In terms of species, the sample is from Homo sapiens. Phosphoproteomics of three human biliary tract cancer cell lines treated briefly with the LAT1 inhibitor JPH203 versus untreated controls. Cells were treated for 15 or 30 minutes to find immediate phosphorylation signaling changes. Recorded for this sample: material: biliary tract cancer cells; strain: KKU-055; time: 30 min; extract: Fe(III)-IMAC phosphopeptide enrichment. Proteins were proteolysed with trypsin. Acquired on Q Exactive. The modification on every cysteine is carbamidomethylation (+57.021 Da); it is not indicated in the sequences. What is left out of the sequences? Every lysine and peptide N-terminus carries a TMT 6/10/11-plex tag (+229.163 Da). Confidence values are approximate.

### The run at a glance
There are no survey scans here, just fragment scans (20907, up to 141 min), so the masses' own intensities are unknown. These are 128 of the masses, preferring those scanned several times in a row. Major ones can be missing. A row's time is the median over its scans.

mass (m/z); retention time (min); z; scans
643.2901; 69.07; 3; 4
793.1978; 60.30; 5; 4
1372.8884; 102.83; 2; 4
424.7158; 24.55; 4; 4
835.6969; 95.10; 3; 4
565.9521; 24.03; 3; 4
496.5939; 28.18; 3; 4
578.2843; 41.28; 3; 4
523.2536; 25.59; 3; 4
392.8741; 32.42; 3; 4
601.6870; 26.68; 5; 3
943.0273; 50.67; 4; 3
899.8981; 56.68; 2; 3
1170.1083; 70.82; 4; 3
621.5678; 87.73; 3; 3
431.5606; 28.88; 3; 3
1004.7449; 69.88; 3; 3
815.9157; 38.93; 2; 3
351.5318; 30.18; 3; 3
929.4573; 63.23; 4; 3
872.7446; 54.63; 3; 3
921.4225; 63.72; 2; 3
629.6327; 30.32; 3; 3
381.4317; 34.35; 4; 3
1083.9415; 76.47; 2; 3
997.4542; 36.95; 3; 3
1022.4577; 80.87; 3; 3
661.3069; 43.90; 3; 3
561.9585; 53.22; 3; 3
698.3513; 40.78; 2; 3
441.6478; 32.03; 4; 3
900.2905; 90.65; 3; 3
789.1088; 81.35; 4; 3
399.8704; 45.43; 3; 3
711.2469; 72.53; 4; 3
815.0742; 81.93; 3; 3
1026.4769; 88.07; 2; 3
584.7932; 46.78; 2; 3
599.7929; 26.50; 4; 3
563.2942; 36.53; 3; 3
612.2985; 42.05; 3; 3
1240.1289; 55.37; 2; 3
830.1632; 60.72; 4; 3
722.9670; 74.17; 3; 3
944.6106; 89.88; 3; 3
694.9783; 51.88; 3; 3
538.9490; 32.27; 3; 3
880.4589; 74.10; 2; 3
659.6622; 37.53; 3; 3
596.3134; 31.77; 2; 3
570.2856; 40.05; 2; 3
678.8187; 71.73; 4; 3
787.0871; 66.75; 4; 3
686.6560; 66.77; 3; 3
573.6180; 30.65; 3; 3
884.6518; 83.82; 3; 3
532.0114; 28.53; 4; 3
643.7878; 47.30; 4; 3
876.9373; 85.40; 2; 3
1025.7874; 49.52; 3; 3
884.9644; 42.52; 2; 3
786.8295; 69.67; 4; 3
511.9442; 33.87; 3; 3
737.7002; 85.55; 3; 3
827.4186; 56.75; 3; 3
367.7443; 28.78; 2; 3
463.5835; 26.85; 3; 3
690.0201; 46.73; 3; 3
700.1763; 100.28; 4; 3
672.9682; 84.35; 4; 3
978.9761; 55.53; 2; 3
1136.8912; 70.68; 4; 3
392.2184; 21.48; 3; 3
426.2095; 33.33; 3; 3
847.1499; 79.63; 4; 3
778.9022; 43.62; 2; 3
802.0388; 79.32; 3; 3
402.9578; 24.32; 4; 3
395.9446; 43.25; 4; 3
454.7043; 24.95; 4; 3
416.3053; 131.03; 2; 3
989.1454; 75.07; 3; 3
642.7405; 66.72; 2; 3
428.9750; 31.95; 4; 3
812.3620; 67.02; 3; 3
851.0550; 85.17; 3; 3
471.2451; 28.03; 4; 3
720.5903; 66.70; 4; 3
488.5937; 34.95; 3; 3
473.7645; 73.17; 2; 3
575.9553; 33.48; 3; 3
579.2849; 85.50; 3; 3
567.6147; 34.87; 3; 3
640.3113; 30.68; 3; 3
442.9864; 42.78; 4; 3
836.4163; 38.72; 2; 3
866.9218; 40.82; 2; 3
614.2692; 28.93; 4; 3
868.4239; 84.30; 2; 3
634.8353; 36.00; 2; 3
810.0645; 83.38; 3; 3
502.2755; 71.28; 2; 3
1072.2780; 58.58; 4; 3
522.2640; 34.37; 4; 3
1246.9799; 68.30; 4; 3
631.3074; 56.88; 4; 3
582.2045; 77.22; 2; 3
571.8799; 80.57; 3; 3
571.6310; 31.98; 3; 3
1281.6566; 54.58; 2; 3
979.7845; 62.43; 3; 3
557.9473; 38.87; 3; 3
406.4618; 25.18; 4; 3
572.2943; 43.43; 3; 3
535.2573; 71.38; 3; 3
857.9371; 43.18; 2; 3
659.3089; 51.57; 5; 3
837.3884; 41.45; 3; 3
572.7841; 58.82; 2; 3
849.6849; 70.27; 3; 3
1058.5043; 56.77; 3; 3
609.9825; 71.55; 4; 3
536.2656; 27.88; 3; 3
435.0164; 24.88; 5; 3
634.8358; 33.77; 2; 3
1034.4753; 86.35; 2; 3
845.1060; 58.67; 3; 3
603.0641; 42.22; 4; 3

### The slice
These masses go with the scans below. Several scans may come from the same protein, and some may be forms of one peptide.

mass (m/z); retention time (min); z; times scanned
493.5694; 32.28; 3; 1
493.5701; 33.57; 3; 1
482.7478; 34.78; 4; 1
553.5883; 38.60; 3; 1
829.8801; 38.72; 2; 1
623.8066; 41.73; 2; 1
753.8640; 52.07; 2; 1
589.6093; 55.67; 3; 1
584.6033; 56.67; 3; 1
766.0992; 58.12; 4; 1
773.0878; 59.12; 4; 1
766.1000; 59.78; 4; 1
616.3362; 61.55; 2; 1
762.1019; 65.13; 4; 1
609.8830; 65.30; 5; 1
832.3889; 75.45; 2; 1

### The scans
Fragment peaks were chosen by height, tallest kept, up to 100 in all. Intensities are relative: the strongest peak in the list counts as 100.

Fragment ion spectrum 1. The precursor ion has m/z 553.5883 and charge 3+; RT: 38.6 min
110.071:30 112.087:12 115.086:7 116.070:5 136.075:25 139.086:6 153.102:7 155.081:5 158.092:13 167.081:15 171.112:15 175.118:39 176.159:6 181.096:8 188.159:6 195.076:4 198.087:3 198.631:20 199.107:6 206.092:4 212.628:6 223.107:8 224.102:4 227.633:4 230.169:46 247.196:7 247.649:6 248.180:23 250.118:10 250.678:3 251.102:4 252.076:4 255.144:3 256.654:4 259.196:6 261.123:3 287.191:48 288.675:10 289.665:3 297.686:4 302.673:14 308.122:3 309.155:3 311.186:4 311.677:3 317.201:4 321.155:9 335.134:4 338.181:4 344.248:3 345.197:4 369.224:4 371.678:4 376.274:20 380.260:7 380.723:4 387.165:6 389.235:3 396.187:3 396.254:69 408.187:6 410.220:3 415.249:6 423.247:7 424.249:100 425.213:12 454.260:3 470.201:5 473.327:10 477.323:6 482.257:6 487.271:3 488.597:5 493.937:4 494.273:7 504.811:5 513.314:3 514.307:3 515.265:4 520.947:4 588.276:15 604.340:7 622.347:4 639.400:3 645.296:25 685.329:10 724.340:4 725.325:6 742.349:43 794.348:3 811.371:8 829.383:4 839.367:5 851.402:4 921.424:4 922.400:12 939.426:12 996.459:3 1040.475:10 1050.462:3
Possible peptides:
- GHPTQS(ph)PGYSYR (confidence 95%)
Protein: Histone-lysine N-methyltransferase SETD5 (SETD5, Q9C0A6)
Interpreted peaks:
b2 424.249
a2 396.254
b1 287.191
intact tag 230.169
y6 742.349
y1 175.118
imm. H 110.071
imm. Y 136.075
y5 645.296
y4 588.276
internal PT-CO 171.112
b4-H2O(2+) 302.673
y1-NH3 158.092
y3 425.213
imm. R-NH3 112.087
y8-H3PO4 939.426
y9-H3PO4 1040.475
y2-NH3 321.155
internal YS-CO 223.107
internal PT-H2O 181.096
y7-H3PO4 811.371
b4-H2O 604.340
y6-NH3 725.325
y3-NH3 408.187
b2(2+) 212.628
internal PT 199.107
a1 259.196
internal PG 155.081
y6(2+) 371.678
y2 338.181
b4 622.347
y6-H2O 724.340
internal YS 251.102
b6-H3PO4(2+) 410.220
b4(2+) 311.677
internal GYS 308.122

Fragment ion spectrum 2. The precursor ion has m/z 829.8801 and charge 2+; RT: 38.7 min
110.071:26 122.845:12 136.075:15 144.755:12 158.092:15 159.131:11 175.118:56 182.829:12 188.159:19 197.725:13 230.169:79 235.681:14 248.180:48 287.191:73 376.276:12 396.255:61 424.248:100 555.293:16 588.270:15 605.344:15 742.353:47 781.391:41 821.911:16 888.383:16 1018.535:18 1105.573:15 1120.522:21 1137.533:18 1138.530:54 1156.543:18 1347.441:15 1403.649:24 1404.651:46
The same neutral mass as scan 1, in a different charge state and at about the same time. Recurring here: that scan's b1, b2, y1, y4 and y6.
Possible peptides:
- GHPTQS(ph)PGYSYR (confidence 70%)
- GHPT(ph)QSPGYSYR (confidence 20%)
Protein: Histone-lysine N-methyltransferase SETD5 (SETD5, Q9C0A6)
Interpreted peaks (first sequence):
b2 424.248
intact tag 230.169
b1 287.191
a2 396.255
y1 175.118
y6 742.353
imm. H 110.071
y10-H3PO4 1137.533
imm. Y 136.075
y4 588.270
y1-NH3 158.092

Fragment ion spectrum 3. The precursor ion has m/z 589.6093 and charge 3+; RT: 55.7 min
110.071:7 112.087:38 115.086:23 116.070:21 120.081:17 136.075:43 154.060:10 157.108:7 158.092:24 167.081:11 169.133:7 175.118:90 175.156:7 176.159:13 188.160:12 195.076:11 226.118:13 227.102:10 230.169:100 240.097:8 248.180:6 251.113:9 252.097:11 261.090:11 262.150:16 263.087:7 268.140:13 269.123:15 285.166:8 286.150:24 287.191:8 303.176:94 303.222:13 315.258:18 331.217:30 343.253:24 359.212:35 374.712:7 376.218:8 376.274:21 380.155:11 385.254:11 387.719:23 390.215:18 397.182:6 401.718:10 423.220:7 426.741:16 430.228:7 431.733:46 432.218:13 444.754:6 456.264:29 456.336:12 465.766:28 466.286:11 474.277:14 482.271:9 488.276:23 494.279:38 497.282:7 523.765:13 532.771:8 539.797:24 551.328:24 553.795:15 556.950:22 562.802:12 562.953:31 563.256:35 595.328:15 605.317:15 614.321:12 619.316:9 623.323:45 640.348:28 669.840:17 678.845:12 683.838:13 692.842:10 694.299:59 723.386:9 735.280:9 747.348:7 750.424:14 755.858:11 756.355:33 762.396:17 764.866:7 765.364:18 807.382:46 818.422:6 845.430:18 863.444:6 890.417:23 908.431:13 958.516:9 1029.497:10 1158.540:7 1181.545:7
Possible peptides:
- TYERT(ph)LMMEQR (confidence 99%)
Protein: Solute carrier family 12 member 7 (SLC12A7, Q9Y666) (or a close relative)
Interpreted peaks:
intact tag 230.169
y2 303.176
y1 175.118
y5 694.299
b5-H3PO4(2+) 431.733
y6 807.382
b3 623.323
imm. Y 136.075
imm. R-NH3 112.087
b2 494.279
y4 563.256
b1 331.217
y2-NH3 286.150
y1-NH3 158.092
b6-H3PO4(2+) 488.276
y7-H3PO4 890.417
parent-H3PO4(3+) 556.950
b4(2+) 390.215
b4-NH3 762.396
b7-H3PO4(2+) 553.795
b3-H2O 605.317
a3 595.328
y3 432.218
y8-H3PO4(2+) 523.765
a1 303.222
b9-H3PO4(2+) 683.838
a2 466.286
internal ME 261.090
b8-H3PO4(2+) 619.316
y2-H2O 285.166
internal MM 263.087
y1-H2O 157.108

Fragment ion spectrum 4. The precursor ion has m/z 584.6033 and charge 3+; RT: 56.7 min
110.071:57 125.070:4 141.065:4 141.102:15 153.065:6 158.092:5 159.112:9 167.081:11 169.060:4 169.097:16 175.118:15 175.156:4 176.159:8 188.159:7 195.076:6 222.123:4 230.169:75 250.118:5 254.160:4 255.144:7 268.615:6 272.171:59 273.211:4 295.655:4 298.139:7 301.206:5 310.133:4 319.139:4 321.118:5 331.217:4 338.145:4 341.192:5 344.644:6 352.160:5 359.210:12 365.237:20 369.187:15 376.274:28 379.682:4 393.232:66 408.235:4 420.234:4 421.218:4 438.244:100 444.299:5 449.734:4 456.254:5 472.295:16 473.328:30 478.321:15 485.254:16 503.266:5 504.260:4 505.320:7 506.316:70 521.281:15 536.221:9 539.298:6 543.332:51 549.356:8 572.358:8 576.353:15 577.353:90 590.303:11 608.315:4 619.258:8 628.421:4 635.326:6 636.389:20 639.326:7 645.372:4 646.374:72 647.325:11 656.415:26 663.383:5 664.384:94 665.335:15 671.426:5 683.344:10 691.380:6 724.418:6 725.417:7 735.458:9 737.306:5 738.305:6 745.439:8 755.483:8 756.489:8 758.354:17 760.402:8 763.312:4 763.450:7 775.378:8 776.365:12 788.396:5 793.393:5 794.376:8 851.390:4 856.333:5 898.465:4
Possible peptides:
- YIASVQGST(ph)PS(ph)PR (confidence 75%)
- YIASVQGS(ph)TPS(ph)PR (confidence 20%)
Protein: E3 SUMO-protein ligase RanBP2 (RANBP2, P49792)
Interpreted peaks (first sequence):
y4-H3PO4 438.244
b4 664.384
b3 577.353
intact tag 230.169
b4-H2O 646.374
b2 506.316
b1 393.232
y2 272.171
a1 365.237
a4 636.389
y1 175.118
a2 478.321
y4 536.221
a5 735.458
b5-H2O 745.439
y5-H3PO4 619.258
a3 549.356
b5 763.450
y2-NH3 255.144
y4(2+) 268.615
y1-NH3 158.092
y3-H3PO4 341.192
y7-H3PO4 763.312
y5-H3PO4(2+) 310.133
y2-H2O 254.160

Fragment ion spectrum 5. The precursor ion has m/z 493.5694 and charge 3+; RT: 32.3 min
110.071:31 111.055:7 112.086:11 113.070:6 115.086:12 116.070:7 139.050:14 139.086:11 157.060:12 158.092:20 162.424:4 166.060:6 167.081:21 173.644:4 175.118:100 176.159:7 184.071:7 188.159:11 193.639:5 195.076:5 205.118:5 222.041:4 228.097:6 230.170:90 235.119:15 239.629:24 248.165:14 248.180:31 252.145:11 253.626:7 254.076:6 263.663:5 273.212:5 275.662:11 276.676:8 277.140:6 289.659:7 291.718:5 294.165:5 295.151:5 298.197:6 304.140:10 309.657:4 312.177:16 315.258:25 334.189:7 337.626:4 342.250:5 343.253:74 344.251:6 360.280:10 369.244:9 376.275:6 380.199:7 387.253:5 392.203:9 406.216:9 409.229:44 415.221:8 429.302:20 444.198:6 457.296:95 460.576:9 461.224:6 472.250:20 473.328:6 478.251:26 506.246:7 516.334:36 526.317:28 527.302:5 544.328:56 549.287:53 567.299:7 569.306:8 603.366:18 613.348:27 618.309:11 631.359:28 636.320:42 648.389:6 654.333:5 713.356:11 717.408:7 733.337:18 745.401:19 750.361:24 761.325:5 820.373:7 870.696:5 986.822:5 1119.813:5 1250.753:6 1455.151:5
Possible peptides:
- LNSSNSAS(ph)PHR (confidence 99%)
Protein: E3 SUMO-protein ligase RanBP2 (RANBP2, P49792)
Interpreted peaks:
y1 175.118
b2 457.296
intact tag 230.170
b1 343.253
b3 544.328
y5-H3PO4 549.287
y3 409.229
y6-H3PO4 636.320
a3 516.334
imm. H 110.071
b4 631.359
b3-H2O 526.317
b4-H2O 613.348
y4-H3PO4 478.251
a1 315.258
y7-H3PO4 750.361
y4-H3PO4(2+) 239.629
a2 429.302
y1-NH3 158.092
b5 745.401
a4 603.366
y2 312.177
internal PH 235.119
imm. R-NH3 112.086
y3-NH3 392.203
a5 717.408
y3(2+) 205.118
y2-H2O 294.165
y2-NH3 295.151
b3-NH3 527.302

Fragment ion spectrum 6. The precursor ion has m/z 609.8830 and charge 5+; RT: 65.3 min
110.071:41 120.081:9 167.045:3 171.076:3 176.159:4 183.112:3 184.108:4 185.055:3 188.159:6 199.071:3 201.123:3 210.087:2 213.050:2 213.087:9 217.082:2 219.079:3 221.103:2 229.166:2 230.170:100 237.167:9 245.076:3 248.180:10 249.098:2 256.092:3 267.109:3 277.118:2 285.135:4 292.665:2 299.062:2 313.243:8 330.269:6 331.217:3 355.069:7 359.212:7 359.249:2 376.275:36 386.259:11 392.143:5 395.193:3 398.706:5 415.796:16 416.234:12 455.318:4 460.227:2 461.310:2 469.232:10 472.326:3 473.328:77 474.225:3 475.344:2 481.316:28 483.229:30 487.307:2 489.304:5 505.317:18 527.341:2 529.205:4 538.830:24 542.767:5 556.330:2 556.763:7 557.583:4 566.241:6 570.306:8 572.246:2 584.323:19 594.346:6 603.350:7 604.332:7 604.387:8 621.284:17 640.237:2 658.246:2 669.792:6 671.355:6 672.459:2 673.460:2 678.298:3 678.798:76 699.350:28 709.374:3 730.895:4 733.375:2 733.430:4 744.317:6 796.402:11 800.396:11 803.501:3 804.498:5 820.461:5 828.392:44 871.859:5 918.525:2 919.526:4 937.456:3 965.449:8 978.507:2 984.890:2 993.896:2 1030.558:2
Possible peptides:
- EGPGEEHFEDMAS(ph)DEDMKPK (confidence 99%)
Protein: AT-rich interactive domain-containing protein 3A (ARID3A, Q99856)
Interpreted peaks:
intact tag 230.170
y2 473.328
b10(2+) 678.798
b6 828.392
imm. H 110.071
y1 376.275
b7(2+) 483.229
b5 699.350
y4(2+) 481.316
y5(2+) 538.830
b9(2+) 621.284
y3(2+) 415.796
b2 416.234
a6 800.396
y2(2+) 237.167
imm. F 120.081
b4 570.306
b7 965.449
y6(2+) 603.350
b8(2+) 556.763
internal DMK 604.332
b1 359.212
y6-H2O(2+) 594.346
a5 671.355
b11(2+) 744.317
b10-H2O(2+) 669.792
internal MK 489.304
internal FED 392.143
b14-H3PO4(2+) 871.859
internal HFED 529.205
internal HF 285.135
y2-H2O 455.318
y9-H3PO4(2+) 730.895
internal EH 267.109
a1 331.217
b7-H2O(2+) 474.225
internal ED 245.076
a7 937.456
b16-H3PO4(2+) 993.896
internal ED-CO 217.082
internal EDMK 733.375
internal EH-H2O 249.098
internal FE 277.118
internal MK-CO 461.310
y1-NH3 359.249

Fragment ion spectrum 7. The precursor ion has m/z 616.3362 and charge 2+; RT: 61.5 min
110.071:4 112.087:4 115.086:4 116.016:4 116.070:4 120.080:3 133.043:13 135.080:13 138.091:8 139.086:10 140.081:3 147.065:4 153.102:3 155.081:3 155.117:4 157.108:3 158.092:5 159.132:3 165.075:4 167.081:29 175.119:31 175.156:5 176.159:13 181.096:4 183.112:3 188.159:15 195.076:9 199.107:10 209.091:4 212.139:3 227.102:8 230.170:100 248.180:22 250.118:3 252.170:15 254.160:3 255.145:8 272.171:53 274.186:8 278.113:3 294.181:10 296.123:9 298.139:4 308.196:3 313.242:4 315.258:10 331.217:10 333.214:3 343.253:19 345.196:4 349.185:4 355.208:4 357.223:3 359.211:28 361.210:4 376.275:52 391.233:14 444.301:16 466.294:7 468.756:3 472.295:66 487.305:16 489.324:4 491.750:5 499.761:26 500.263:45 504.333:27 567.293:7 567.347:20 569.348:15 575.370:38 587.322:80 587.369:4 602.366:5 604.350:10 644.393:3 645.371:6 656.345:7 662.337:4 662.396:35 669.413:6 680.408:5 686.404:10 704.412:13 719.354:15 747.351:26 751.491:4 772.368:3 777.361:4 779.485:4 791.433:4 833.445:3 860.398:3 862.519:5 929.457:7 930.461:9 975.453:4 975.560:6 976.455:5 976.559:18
Possible peptides:
- LEPPLT(ph)PR (confidence 99%)
Protein: Uncharacterized protein C15orf39 (C15orf39, Q6ZRI6)
Interpreted peaks:
intact tag 230.170
b2 472.295
y2 272.171
y6-H3PO4 662.396
y1 175.119
parent-H3PO4(2+) 567.347
b1 343.253
a2 444.301
b3 569.348
a1 315.258
y2-NH3 255.145
b6-H3PO4 862.519
y1-NH3 158.092
y7-H3PO4 791.433
imm. R-NH3 112.087
y3-H3PO4 355.208
b5 779.485
a5 751.491
y2-H2O 254.160
internal PPL 308.196
y1-H2O 157.108

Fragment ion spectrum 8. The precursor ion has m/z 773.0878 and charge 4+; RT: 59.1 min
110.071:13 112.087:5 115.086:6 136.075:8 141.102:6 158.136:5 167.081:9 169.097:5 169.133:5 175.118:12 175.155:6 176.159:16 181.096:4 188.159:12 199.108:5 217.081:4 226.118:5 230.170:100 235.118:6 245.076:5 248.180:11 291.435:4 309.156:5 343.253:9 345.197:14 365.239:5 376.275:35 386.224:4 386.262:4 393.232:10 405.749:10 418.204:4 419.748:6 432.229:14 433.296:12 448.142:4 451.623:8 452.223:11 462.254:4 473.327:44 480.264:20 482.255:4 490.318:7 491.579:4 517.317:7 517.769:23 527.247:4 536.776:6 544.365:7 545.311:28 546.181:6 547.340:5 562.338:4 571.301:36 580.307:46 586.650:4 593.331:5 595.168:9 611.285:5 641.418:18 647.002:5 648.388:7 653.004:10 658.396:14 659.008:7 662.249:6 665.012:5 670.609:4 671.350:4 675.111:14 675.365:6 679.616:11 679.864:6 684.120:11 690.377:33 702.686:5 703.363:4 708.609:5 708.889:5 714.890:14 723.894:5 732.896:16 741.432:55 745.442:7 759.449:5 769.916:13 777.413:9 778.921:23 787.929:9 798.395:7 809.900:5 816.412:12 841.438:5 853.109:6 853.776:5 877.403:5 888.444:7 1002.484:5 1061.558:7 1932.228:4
Possible peptides:
- DSLIT(ph)PHVS(ph)RSST(ph)PRES(ph)PCGK (confidence 15%)
- DSLIT(ph)PHVSRS(ph)ST(ph)PRES(ph)PCGK (confidence 15%)
- DSLIT(ph)PHVS(ph)RS(ph)ST(ph)PRESPCGK (confidence 15%)
- DSLIT(ph)PHVSRSS(ph)T(ph)PRES(ph)PCGK (confidence 10%)
- another sequence or form (confidence 45%)
Protein: E3 SUMO-protein ligase RanBP2 (RANBP2, P49792) (or a close relative), if the peptide is right
Interpreted peaks (first sequence):
intact tag 230.170
b5-H3PO4 741.432
y8-H3PO4(2+) 571.301
y1 376.275
y4 690.377
b3 545.311
b1 345.197
b2 432.229
b4 658.396
imm. H 110.071
y2 433.296
a3 517.317
y6-H3PO4 888.444
y8-H2O(2+) 611.285
y3 593.331
imm. R-NH3 112.087

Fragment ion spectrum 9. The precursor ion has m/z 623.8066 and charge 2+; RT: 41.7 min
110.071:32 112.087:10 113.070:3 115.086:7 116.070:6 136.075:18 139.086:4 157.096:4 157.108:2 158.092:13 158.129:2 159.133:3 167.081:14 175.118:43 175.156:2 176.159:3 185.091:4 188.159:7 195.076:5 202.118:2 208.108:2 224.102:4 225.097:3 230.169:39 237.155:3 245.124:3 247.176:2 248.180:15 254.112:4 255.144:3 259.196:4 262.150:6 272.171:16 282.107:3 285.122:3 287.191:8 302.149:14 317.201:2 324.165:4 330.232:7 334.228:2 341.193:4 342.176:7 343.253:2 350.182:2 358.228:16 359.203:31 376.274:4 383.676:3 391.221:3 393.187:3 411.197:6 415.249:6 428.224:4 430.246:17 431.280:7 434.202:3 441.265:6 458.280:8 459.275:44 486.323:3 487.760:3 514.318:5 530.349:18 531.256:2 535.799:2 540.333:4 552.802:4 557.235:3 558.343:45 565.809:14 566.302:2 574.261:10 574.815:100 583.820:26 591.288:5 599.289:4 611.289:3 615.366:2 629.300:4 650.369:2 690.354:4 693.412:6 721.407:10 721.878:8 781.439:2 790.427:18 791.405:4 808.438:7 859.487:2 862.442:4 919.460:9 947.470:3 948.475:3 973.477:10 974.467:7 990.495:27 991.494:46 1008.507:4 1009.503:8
Possible peptides:
- GATVYS(ph)PSR (confidence 99%)
Protein: Histone-lysine N-methyltransferase SETD5 (SETD5, Q9C0A6)
Interpreted peaks:
parent-H3PO4(2+) 574.815
b4 558.343
b3 459.275
y1 175.118
intact tag 230.169
y3 359.203
imm. Y 136.075
b6-H3PO4 790.427
a4 530.349
b2 358.228
internal PS-H2O 167.081
y1-NH3 158.092
imm. R-NH3 112.087
b5 721.407
b1 287.191
a2 330.232
y3-NH3 342.176
a3 431.280
b3-H2O 441.265
a5 693.412
y2 262.150
y5-H3PO4 591.288
b4-H2O 540.333
y3-H2O 341.193
a1 259.196
y8-H3PO4 862.442
internal PS 185.091
y4-H3PO4 428.224
y7-H3PO4 791.405
y6-H3PO4 690.354
internal PS-CO 157.096
y2-NH3 245.124
y1-H2O 157.108

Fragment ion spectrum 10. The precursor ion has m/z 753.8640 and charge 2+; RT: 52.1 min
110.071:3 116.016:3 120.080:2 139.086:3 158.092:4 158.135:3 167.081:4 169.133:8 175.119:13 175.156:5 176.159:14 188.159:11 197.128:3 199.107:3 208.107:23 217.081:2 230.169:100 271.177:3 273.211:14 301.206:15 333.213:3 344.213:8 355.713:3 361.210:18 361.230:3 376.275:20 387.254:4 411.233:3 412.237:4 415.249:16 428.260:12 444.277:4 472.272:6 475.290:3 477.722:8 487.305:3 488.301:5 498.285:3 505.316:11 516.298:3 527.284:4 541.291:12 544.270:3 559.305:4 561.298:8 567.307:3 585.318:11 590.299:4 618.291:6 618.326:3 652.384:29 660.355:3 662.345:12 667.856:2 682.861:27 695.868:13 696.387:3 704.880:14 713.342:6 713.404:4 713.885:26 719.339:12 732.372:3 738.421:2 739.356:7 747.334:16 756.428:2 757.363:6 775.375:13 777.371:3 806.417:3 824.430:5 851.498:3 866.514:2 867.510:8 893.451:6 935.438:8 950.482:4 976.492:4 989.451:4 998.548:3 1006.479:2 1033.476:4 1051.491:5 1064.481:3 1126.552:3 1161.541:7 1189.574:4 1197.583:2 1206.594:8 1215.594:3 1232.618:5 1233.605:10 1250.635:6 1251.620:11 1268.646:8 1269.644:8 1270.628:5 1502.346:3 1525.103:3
Possible peptides:
- ANTS(ph)GDFEK (confidence 98%)
Protein: E3 SUMO-protein ligase RanBP2 (RANBP2, P49792) (or a close relative)
Interpreted peaks:
intact tag 230.169
y3 652.384
y1 376.275
b2 415.249
b1 301.206
parent-H3PO4(2+) 704.880
a1 273.211
y2 505.316
b4-H3PO4 585.318
b6-H3PO4 757.363
y6-H3PO4 893.451
a3 488.301
y5 824.430
a2 387.254
b8-H3PO4 1033.476
y2-H2O 487.305
y5-H2O 806.417
b3-H2O 498.285
b3 516.298
imm. F 120.080

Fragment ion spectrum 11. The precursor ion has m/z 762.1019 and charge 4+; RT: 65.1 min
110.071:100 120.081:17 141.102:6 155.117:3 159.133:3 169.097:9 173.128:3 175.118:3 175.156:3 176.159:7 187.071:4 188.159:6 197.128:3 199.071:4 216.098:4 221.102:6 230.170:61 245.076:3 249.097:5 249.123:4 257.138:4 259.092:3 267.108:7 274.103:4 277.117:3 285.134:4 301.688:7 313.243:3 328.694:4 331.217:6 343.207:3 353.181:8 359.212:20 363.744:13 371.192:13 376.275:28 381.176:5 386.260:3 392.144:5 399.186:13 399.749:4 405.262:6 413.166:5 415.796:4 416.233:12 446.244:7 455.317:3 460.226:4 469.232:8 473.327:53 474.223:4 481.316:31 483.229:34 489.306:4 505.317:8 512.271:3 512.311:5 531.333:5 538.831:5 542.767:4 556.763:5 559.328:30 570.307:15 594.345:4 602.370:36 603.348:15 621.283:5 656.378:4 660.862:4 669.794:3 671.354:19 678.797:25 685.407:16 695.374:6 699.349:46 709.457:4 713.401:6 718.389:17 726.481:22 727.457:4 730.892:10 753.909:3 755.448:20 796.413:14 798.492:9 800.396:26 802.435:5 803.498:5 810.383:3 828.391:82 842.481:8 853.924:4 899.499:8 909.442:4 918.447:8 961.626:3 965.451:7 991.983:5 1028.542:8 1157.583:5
The same neutral mass as scan 6, at another charge and at about the same time. Recurring here: scan 6's b9(2+), b10(2+), y1, y2, y3(2+), y4(2+), y5(2+) and y6(2+).
Possible peptides:
- EGPGEEHFEDMAS(ph)DEDMKPK (confidence 99%)
Protein: AT-rich interactive domain-containing protein 3A (ARID3A, Q99856)
Interpreted peaks:
imm. H 110.071
b6 828.391
intact tag 230.170
y2 473.327
b5 699.349
b7(2+) 483.229
y4(2+) 481.316
y1 376.275
a6 800.396
b10(2+) 678.797
b1 359.212
a5 671.354
imm. F 120.081
y6(2+) 603.348
b4 570.307
y10-H3PO4(2+) 796.413
b2 416.233
y9-H3PO4(2+) 730.892
y12-H3PO4(2+) 918.447
internal EH 267.108
b7 965.451
y8-H3PO4(2+) 695.374
a1 331.217
b9(2+) 621.283
internal FED 392.144
internal PGEE 413.166
internal EH-H2O 249.097
b8(2+) 556.763
y5(2+) 538.831
y13-H3PO4(2+) 991.983
y3(2+) 415.796
y11-H3PO4(2+) 853.924
internal MK 489.306
internal HF 285.134
b7-H2O(2+) 474.223
y6-H2O(2+) 594.345
y7(2+) 660.862
internal GE 187.071
internal FE-CO 249.123
internal HF-CO 257.138
internal FE 277.117
y2-H2O 455.317
internal ED 245.076
b6-H2O 810.383
internal EE 259.092
y4 961.626
b10-H2O(2+) 669.794

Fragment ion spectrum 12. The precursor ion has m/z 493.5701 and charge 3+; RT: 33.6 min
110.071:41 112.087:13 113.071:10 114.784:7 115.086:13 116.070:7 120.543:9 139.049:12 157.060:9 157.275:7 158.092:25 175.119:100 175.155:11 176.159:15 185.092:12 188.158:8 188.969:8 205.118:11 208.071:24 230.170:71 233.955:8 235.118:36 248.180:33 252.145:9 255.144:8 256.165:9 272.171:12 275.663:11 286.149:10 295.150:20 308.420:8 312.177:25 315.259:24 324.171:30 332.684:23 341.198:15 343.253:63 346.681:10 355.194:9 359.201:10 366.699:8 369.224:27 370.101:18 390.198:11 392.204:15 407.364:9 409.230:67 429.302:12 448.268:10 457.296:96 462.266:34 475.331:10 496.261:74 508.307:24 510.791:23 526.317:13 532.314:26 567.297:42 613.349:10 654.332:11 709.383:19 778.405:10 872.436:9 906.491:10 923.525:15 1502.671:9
Same precursor as scan 5. A modification may sit on another residue here, which would move the fragments between the two sites. Recurring here: that scan's b1, b2, y1, y2, y3 and y3(2+).
Possible peptides:
- LNS(ph)SNSASPHR (confidence 70%)
- LNSS(ph)NSASPHR (confidence 25%)
Protein: E3 SUMO-protein ligase RanBP2 (RANBP2, P49792)
Interpreted peaks (first sequence):
y1 175.119
b2 457.296
y4 496.261
intact tag 230.170
y3 409.230
b1 343.253
y5 567.297
imm. H 110.071
internal PH 235.118
y2 312.177
y1-NH3 158.092
a1 315.259
y2-NH3 295.150
y3-NH3 392.204
imm. R-NH3 112.087
b3-H3PO4 526.317
a2 429.302
internal SP 185.092
y3(2+) 205.118
y6 654.332
b4-H3PO4 613.349

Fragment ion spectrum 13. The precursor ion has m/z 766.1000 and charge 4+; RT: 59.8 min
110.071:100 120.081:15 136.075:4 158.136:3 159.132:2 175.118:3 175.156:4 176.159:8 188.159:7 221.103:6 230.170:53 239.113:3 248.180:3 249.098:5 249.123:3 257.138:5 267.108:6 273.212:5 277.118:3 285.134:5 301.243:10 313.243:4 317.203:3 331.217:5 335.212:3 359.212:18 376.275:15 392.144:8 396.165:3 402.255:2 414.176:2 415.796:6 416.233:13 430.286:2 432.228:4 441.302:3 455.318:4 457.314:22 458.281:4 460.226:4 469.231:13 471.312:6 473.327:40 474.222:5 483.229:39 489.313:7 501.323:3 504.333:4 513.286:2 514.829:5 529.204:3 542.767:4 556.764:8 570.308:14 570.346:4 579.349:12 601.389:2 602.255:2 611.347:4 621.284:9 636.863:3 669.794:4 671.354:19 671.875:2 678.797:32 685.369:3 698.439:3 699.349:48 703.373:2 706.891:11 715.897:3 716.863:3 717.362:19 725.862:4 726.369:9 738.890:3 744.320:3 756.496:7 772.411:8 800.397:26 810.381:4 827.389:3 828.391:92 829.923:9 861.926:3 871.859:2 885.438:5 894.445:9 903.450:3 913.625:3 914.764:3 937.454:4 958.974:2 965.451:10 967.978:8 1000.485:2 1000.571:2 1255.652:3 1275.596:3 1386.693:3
Relative to scan 6, the neutral mass is about 15.99 Da heavier. Shared peaks include that scan's b7(2+), b8(2+), b9(2+), b10(2+), b11(2+), y1, y2 and y3(2+). Shifted by that mass, divided by the ion's charge: scan 6's y4(2+) to 489.313, y6(2+) to 611.347.
Possible peptides:
- EGPGEEHFEDMAS(ph)DEDM(ox)KPK (confidence 99%)
Protein: AT-rich interactive domain-containing protein 3A (ARID3A, Q99856)
Interpreted peaks:
imm. H 110.071
b6 828.391
intact tag 230.170
b5 699.349
y2 473.327
b7(2+) 483.229
b10(2+) 678.797
a6 800.397
y4-CH4SO(2+) 457.314
a5 671.354
b1 359.212
y1 376.275
imm. F 120.081
b4 570.308
b2 416.233
y6-CH4SO(2+) 579.349
b7 965.451
b9(2+) 621.284
b8(2+) 556.764
internal FED 392.144
y4(2+) 489.313
y3(2+) 415.796
internal EH 267.108
internal HF-CO 257.138
internal HF 285.134
internal EH-H2O 249.098
a1 331.217
b7-H2O(2+) 474.222
a7 937.454
y6(2+) 611.347
b10-H2O(2+) 669.794
y2-H2O 455.318
b6-H2O 810.381
internal FE 277.118
y4-CH4SO 913.625
internal EHF-H2O 396.165
internal HFED 529.204
internal EH-CO 239.113
b11(2+) 744.320
y9-H3PO4(2+) 738.890
internal FE-CO 249.123
y11-H3PO4(2+) 861.926
y8-H3PO4(2+) 703.373
b14-H3PO4(2+) 871.859
internal EHF 414.176
b3 513.286

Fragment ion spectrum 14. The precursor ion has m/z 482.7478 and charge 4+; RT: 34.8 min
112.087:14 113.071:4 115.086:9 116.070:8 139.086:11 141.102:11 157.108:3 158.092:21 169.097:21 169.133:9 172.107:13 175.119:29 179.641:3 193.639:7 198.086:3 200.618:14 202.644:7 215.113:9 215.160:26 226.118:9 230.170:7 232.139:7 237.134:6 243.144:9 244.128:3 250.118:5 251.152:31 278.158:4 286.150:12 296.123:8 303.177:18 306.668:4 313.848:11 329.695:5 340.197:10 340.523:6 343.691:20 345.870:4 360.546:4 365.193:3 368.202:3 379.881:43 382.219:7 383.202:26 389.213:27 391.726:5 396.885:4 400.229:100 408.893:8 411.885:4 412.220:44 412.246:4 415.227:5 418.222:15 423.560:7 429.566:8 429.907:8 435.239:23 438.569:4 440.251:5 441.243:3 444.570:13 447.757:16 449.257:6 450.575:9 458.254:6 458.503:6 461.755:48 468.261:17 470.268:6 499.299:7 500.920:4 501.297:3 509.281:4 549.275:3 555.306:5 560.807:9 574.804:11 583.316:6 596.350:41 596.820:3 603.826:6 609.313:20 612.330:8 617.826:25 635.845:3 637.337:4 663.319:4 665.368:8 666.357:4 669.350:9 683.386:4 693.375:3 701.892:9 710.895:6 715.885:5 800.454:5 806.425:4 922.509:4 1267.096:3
Possible peptides:
- RDAGGPRPES(ph)PVPAGR (confidence 99%)
Protein: Phosphatidylserine synthase 2 (PTDSS2, Q9BVG9)
Interpreted peaks:
y4 400.229
b7-NH3(2+) 461.755
y6 596.350
b2(2+) 251.152
y1 175.119
b9(3+) 389.213
y4-NH3 383.202
b10-H3PO4(2+) 617.826
y1-NH3 158.092
internal PA 169.097
b5(2+) 343.691
y3 303.177
y4(2+) 200.618
imm. R-NH3 112.087
y3-NH3 286.150
internal PA-CO 141.102
b9-NH3(2+) 574.804
b7(3+) 313.848
internal PAG 226.118
b5-NH3 669.350
y2-NH3 215.113
y7-H3PO4 665.368
b4-NH3 612.330
y5 499.299
b1(2+) 193.639
y4-H2O 382.219
y2 232.139
intact tag 230.170
b7(2+) 470.268
b9(2+) 583.316
parent-H3PO4(4+) isotope 458.503
parent-H3PO4(4+) 458.254
b3-NH3 555.306
b12-H3PO4(2+) 715.885
b11-H3PO4(2+) 666.357
b3-NH3(2+) 278.158
b4-NH3(2+) 306.668
b7-NH3 922.509
b2 501.297
internal GGPR 368.202
y1-H2O 157.108

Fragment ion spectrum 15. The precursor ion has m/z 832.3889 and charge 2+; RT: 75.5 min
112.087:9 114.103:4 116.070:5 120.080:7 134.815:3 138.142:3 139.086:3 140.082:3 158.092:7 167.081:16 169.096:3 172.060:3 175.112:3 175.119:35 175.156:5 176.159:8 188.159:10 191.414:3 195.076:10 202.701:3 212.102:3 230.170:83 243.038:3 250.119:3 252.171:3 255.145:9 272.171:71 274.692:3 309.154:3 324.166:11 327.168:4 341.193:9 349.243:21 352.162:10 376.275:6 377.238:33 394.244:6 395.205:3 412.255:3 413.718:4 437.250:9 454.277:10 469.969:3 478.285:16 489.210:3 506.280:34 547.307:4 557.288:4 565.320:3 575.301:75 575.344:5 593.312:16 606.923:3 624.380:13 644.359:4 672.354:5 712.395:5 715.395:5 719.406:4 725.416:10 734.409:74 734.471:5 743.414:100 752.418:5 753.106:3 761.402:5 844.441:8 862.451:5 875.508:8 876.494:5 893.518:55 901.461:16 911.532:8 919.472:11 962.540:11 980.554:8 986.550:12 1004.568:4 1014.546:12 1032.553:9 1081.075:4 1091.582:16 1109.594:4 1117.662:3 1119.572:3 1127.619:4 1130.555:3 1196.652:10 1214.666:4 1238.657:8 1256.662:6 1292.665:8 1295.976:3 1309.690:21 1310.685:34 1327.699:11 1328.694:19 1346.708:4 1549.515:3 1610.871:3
Possible peptides:
- FES(ph)PATGILS(ph)PR (confidence 90%)
- FESPAT(ph)GILS(ph)PR (confidence 5%)
Protein: E3 SUMO-protein ligase RanBP2 (RANBP2, P49792)
Interpreted peaks (first sequence):
intact tag 230.170
b3-H3PO4 575.301
y2 272.171
y9-H3PO4 893.518
y1 175.119
b2 506.280
b1 377.238
a1 349.243
a2 478.285
b7-H3PO4 901.461
y6-H3PO4 624.380
b8-H3PO4 1014.546
y4-H3PO4 454.277
imm. R-NH3 112.087
y3-H3PO4 341.193
y2-NH3 255.145
b6-H3PO4 844.441
imm. F 120.080
y1-NH3 158.092
b4-H3PO4 672.354
b9-H3PO4 1127.619
internal PATG 327.168

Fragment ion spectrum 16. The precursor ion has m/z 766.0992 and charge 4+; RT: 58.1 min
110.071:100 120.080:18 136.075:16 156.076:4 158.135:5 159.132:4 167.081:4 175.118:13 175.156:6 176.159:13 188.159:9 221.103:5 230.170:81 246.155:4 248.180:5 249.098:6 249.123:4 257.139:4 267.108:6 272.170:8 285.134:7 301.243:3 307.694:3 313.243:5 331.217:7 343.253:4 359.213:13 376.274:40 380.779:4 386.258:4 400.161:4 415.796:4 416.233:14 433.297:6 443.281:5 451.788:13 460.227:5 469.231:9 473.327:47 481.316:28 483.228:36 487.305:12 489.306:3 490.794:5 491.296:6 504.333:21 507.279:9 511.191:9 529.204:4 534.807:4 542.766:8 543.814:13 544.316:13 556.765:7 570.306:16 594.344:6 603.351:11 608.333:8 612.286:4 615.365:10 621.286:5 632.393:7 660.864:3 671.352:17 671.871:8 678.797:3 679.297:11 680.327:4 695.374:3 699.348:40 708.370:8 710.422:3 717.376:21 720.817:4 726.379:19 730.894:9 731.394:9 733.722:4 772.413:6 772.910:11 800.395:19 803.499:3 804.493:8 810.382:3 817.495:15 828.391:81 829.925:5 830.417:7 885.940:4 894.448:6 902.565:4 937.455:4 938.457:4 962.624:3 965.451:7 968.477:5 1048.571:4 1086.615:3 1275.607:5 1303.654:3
Same precursor as scan 13, but 2 min earlier. A modification may sit on another residue here, which would move the fragments between the two sites. Recurring here: scan 13's b7, b7(2+), b8(2+), b9(2+), b10(2+), y1, y2 and y3(2+).
Possible peptides:
- EGPGEEHFEDM(ox)AS(ph)DEDMKPK (confidence 99%)
Protein: AT-rich interactive domain-containing protein 3A (ARID3A, Q99856)
Interpreted peaks:
imm. H 110.071
intact tag 230.170
b6 828.391
y2 473.327
b5 699.348
y1 376.274
b7(2+) 483.228
y4(2+) 481.316
a6 800.395
imm. F 120.080
a5 671.352
b4 570.306
b2 416.233
b1 359.213
y6(2+) 603.351
y9-H3PO4(2+) isotope 731.394
y9-H3PO4(2+) 730.894
b7 965.451
a1 331.217
internal HF 285.134
b8(2+) 556.765
y6-H2O(2+) 594.344
internal EH-H2O 249.098
internal EH 267.108
b9(2+) 621.286
a7 isotope 938.457
internal HF-CO 257.139
y3(2+) 415.796
a7 937.455
internal HFED 529.204
b6-H2O 810.382
y7(2+) 660.864
y8-H3PO4(2+) 695.374
b10(2+) 678.797
internal MK 489.306

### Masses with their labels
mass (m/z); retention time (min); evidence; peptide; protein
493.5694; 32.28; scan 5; LNSSNSAS(ph)PHR; RANBP2
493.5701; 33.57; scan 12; LNS(ph)SNSASPHR (site uncertain); RANBP2
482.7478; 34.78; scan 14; RDAGGPRPES(ph)PVPAGR; PTDSS2
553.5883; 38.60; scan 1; GHPTQS(ph)PGYSYR; SETD5
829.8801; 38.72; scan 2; GHPTQS(ph)PGYSYR (site uncertain); SETD5
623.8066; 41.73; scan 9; GATVYS(ph)PSR; SETD5
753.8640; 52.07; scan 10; ANTS(ph)GDFEK; RANBP2 (or a close relative)
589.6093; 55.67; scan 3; TYERT(ph)LMMEQR; SLC12A7 (or a close relative)
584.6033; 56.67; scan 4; YIASVQGST(ph)PS(ph)PR (site uncertain); RANBP2
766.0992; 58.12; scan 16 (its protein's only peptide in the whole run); EGPGEEHFEDM(ox)AS(ph)DEDMKPK; ARID3A (rests on one peptide)
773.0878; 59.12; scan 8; DSLIT(ph)PHVS(ph)RSST(ph)PRES(ph)PCGK (only a guess); RANBP2 (or a close relative), if the peptide is right
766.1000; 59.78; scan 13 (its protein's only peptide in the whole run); EGPGEEHFEDMAS(ph)DEDM(ox)KPK; ARID3A (rests on one peptide)
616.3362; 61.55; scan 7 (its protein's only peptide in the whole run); LEPPLT(ph)PR; C15orf39 (rests on one peptide)
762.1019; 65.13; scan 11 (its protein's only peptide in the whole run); EGPGEEHFEDMAS(ph)DEDMKPK; ARID3A (rests on one peptide)
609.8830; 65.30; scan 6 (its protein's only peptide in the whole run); EGPGEEHFEDMAS(ph)DEDMKPK; ARID3A (rests on one peptide)
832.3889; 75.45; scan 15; FES(ph)PATGILS(ph)PR (site uncertain); RANBP2

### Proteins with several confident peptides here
- Scans 1, 2 and 9: 2 peptides of Histone-lysine N-methyltransferase SETD5 (SETD5, Q9C0A6). These scans cover residues 1228-1236 and 1264-1275 of its 1442 residues.
- Scans 4, 5, 10, 12 and 15: 4 peptides of E3 SUMO-protein ligase RanBP2 (RANBP2, P49792). These scans cover residues 11-23, 830-840, 946-957 and 1990-1998 of its 3224 residues. 1 of the peptides could also come from a close relative. Scan 8 may belong here too.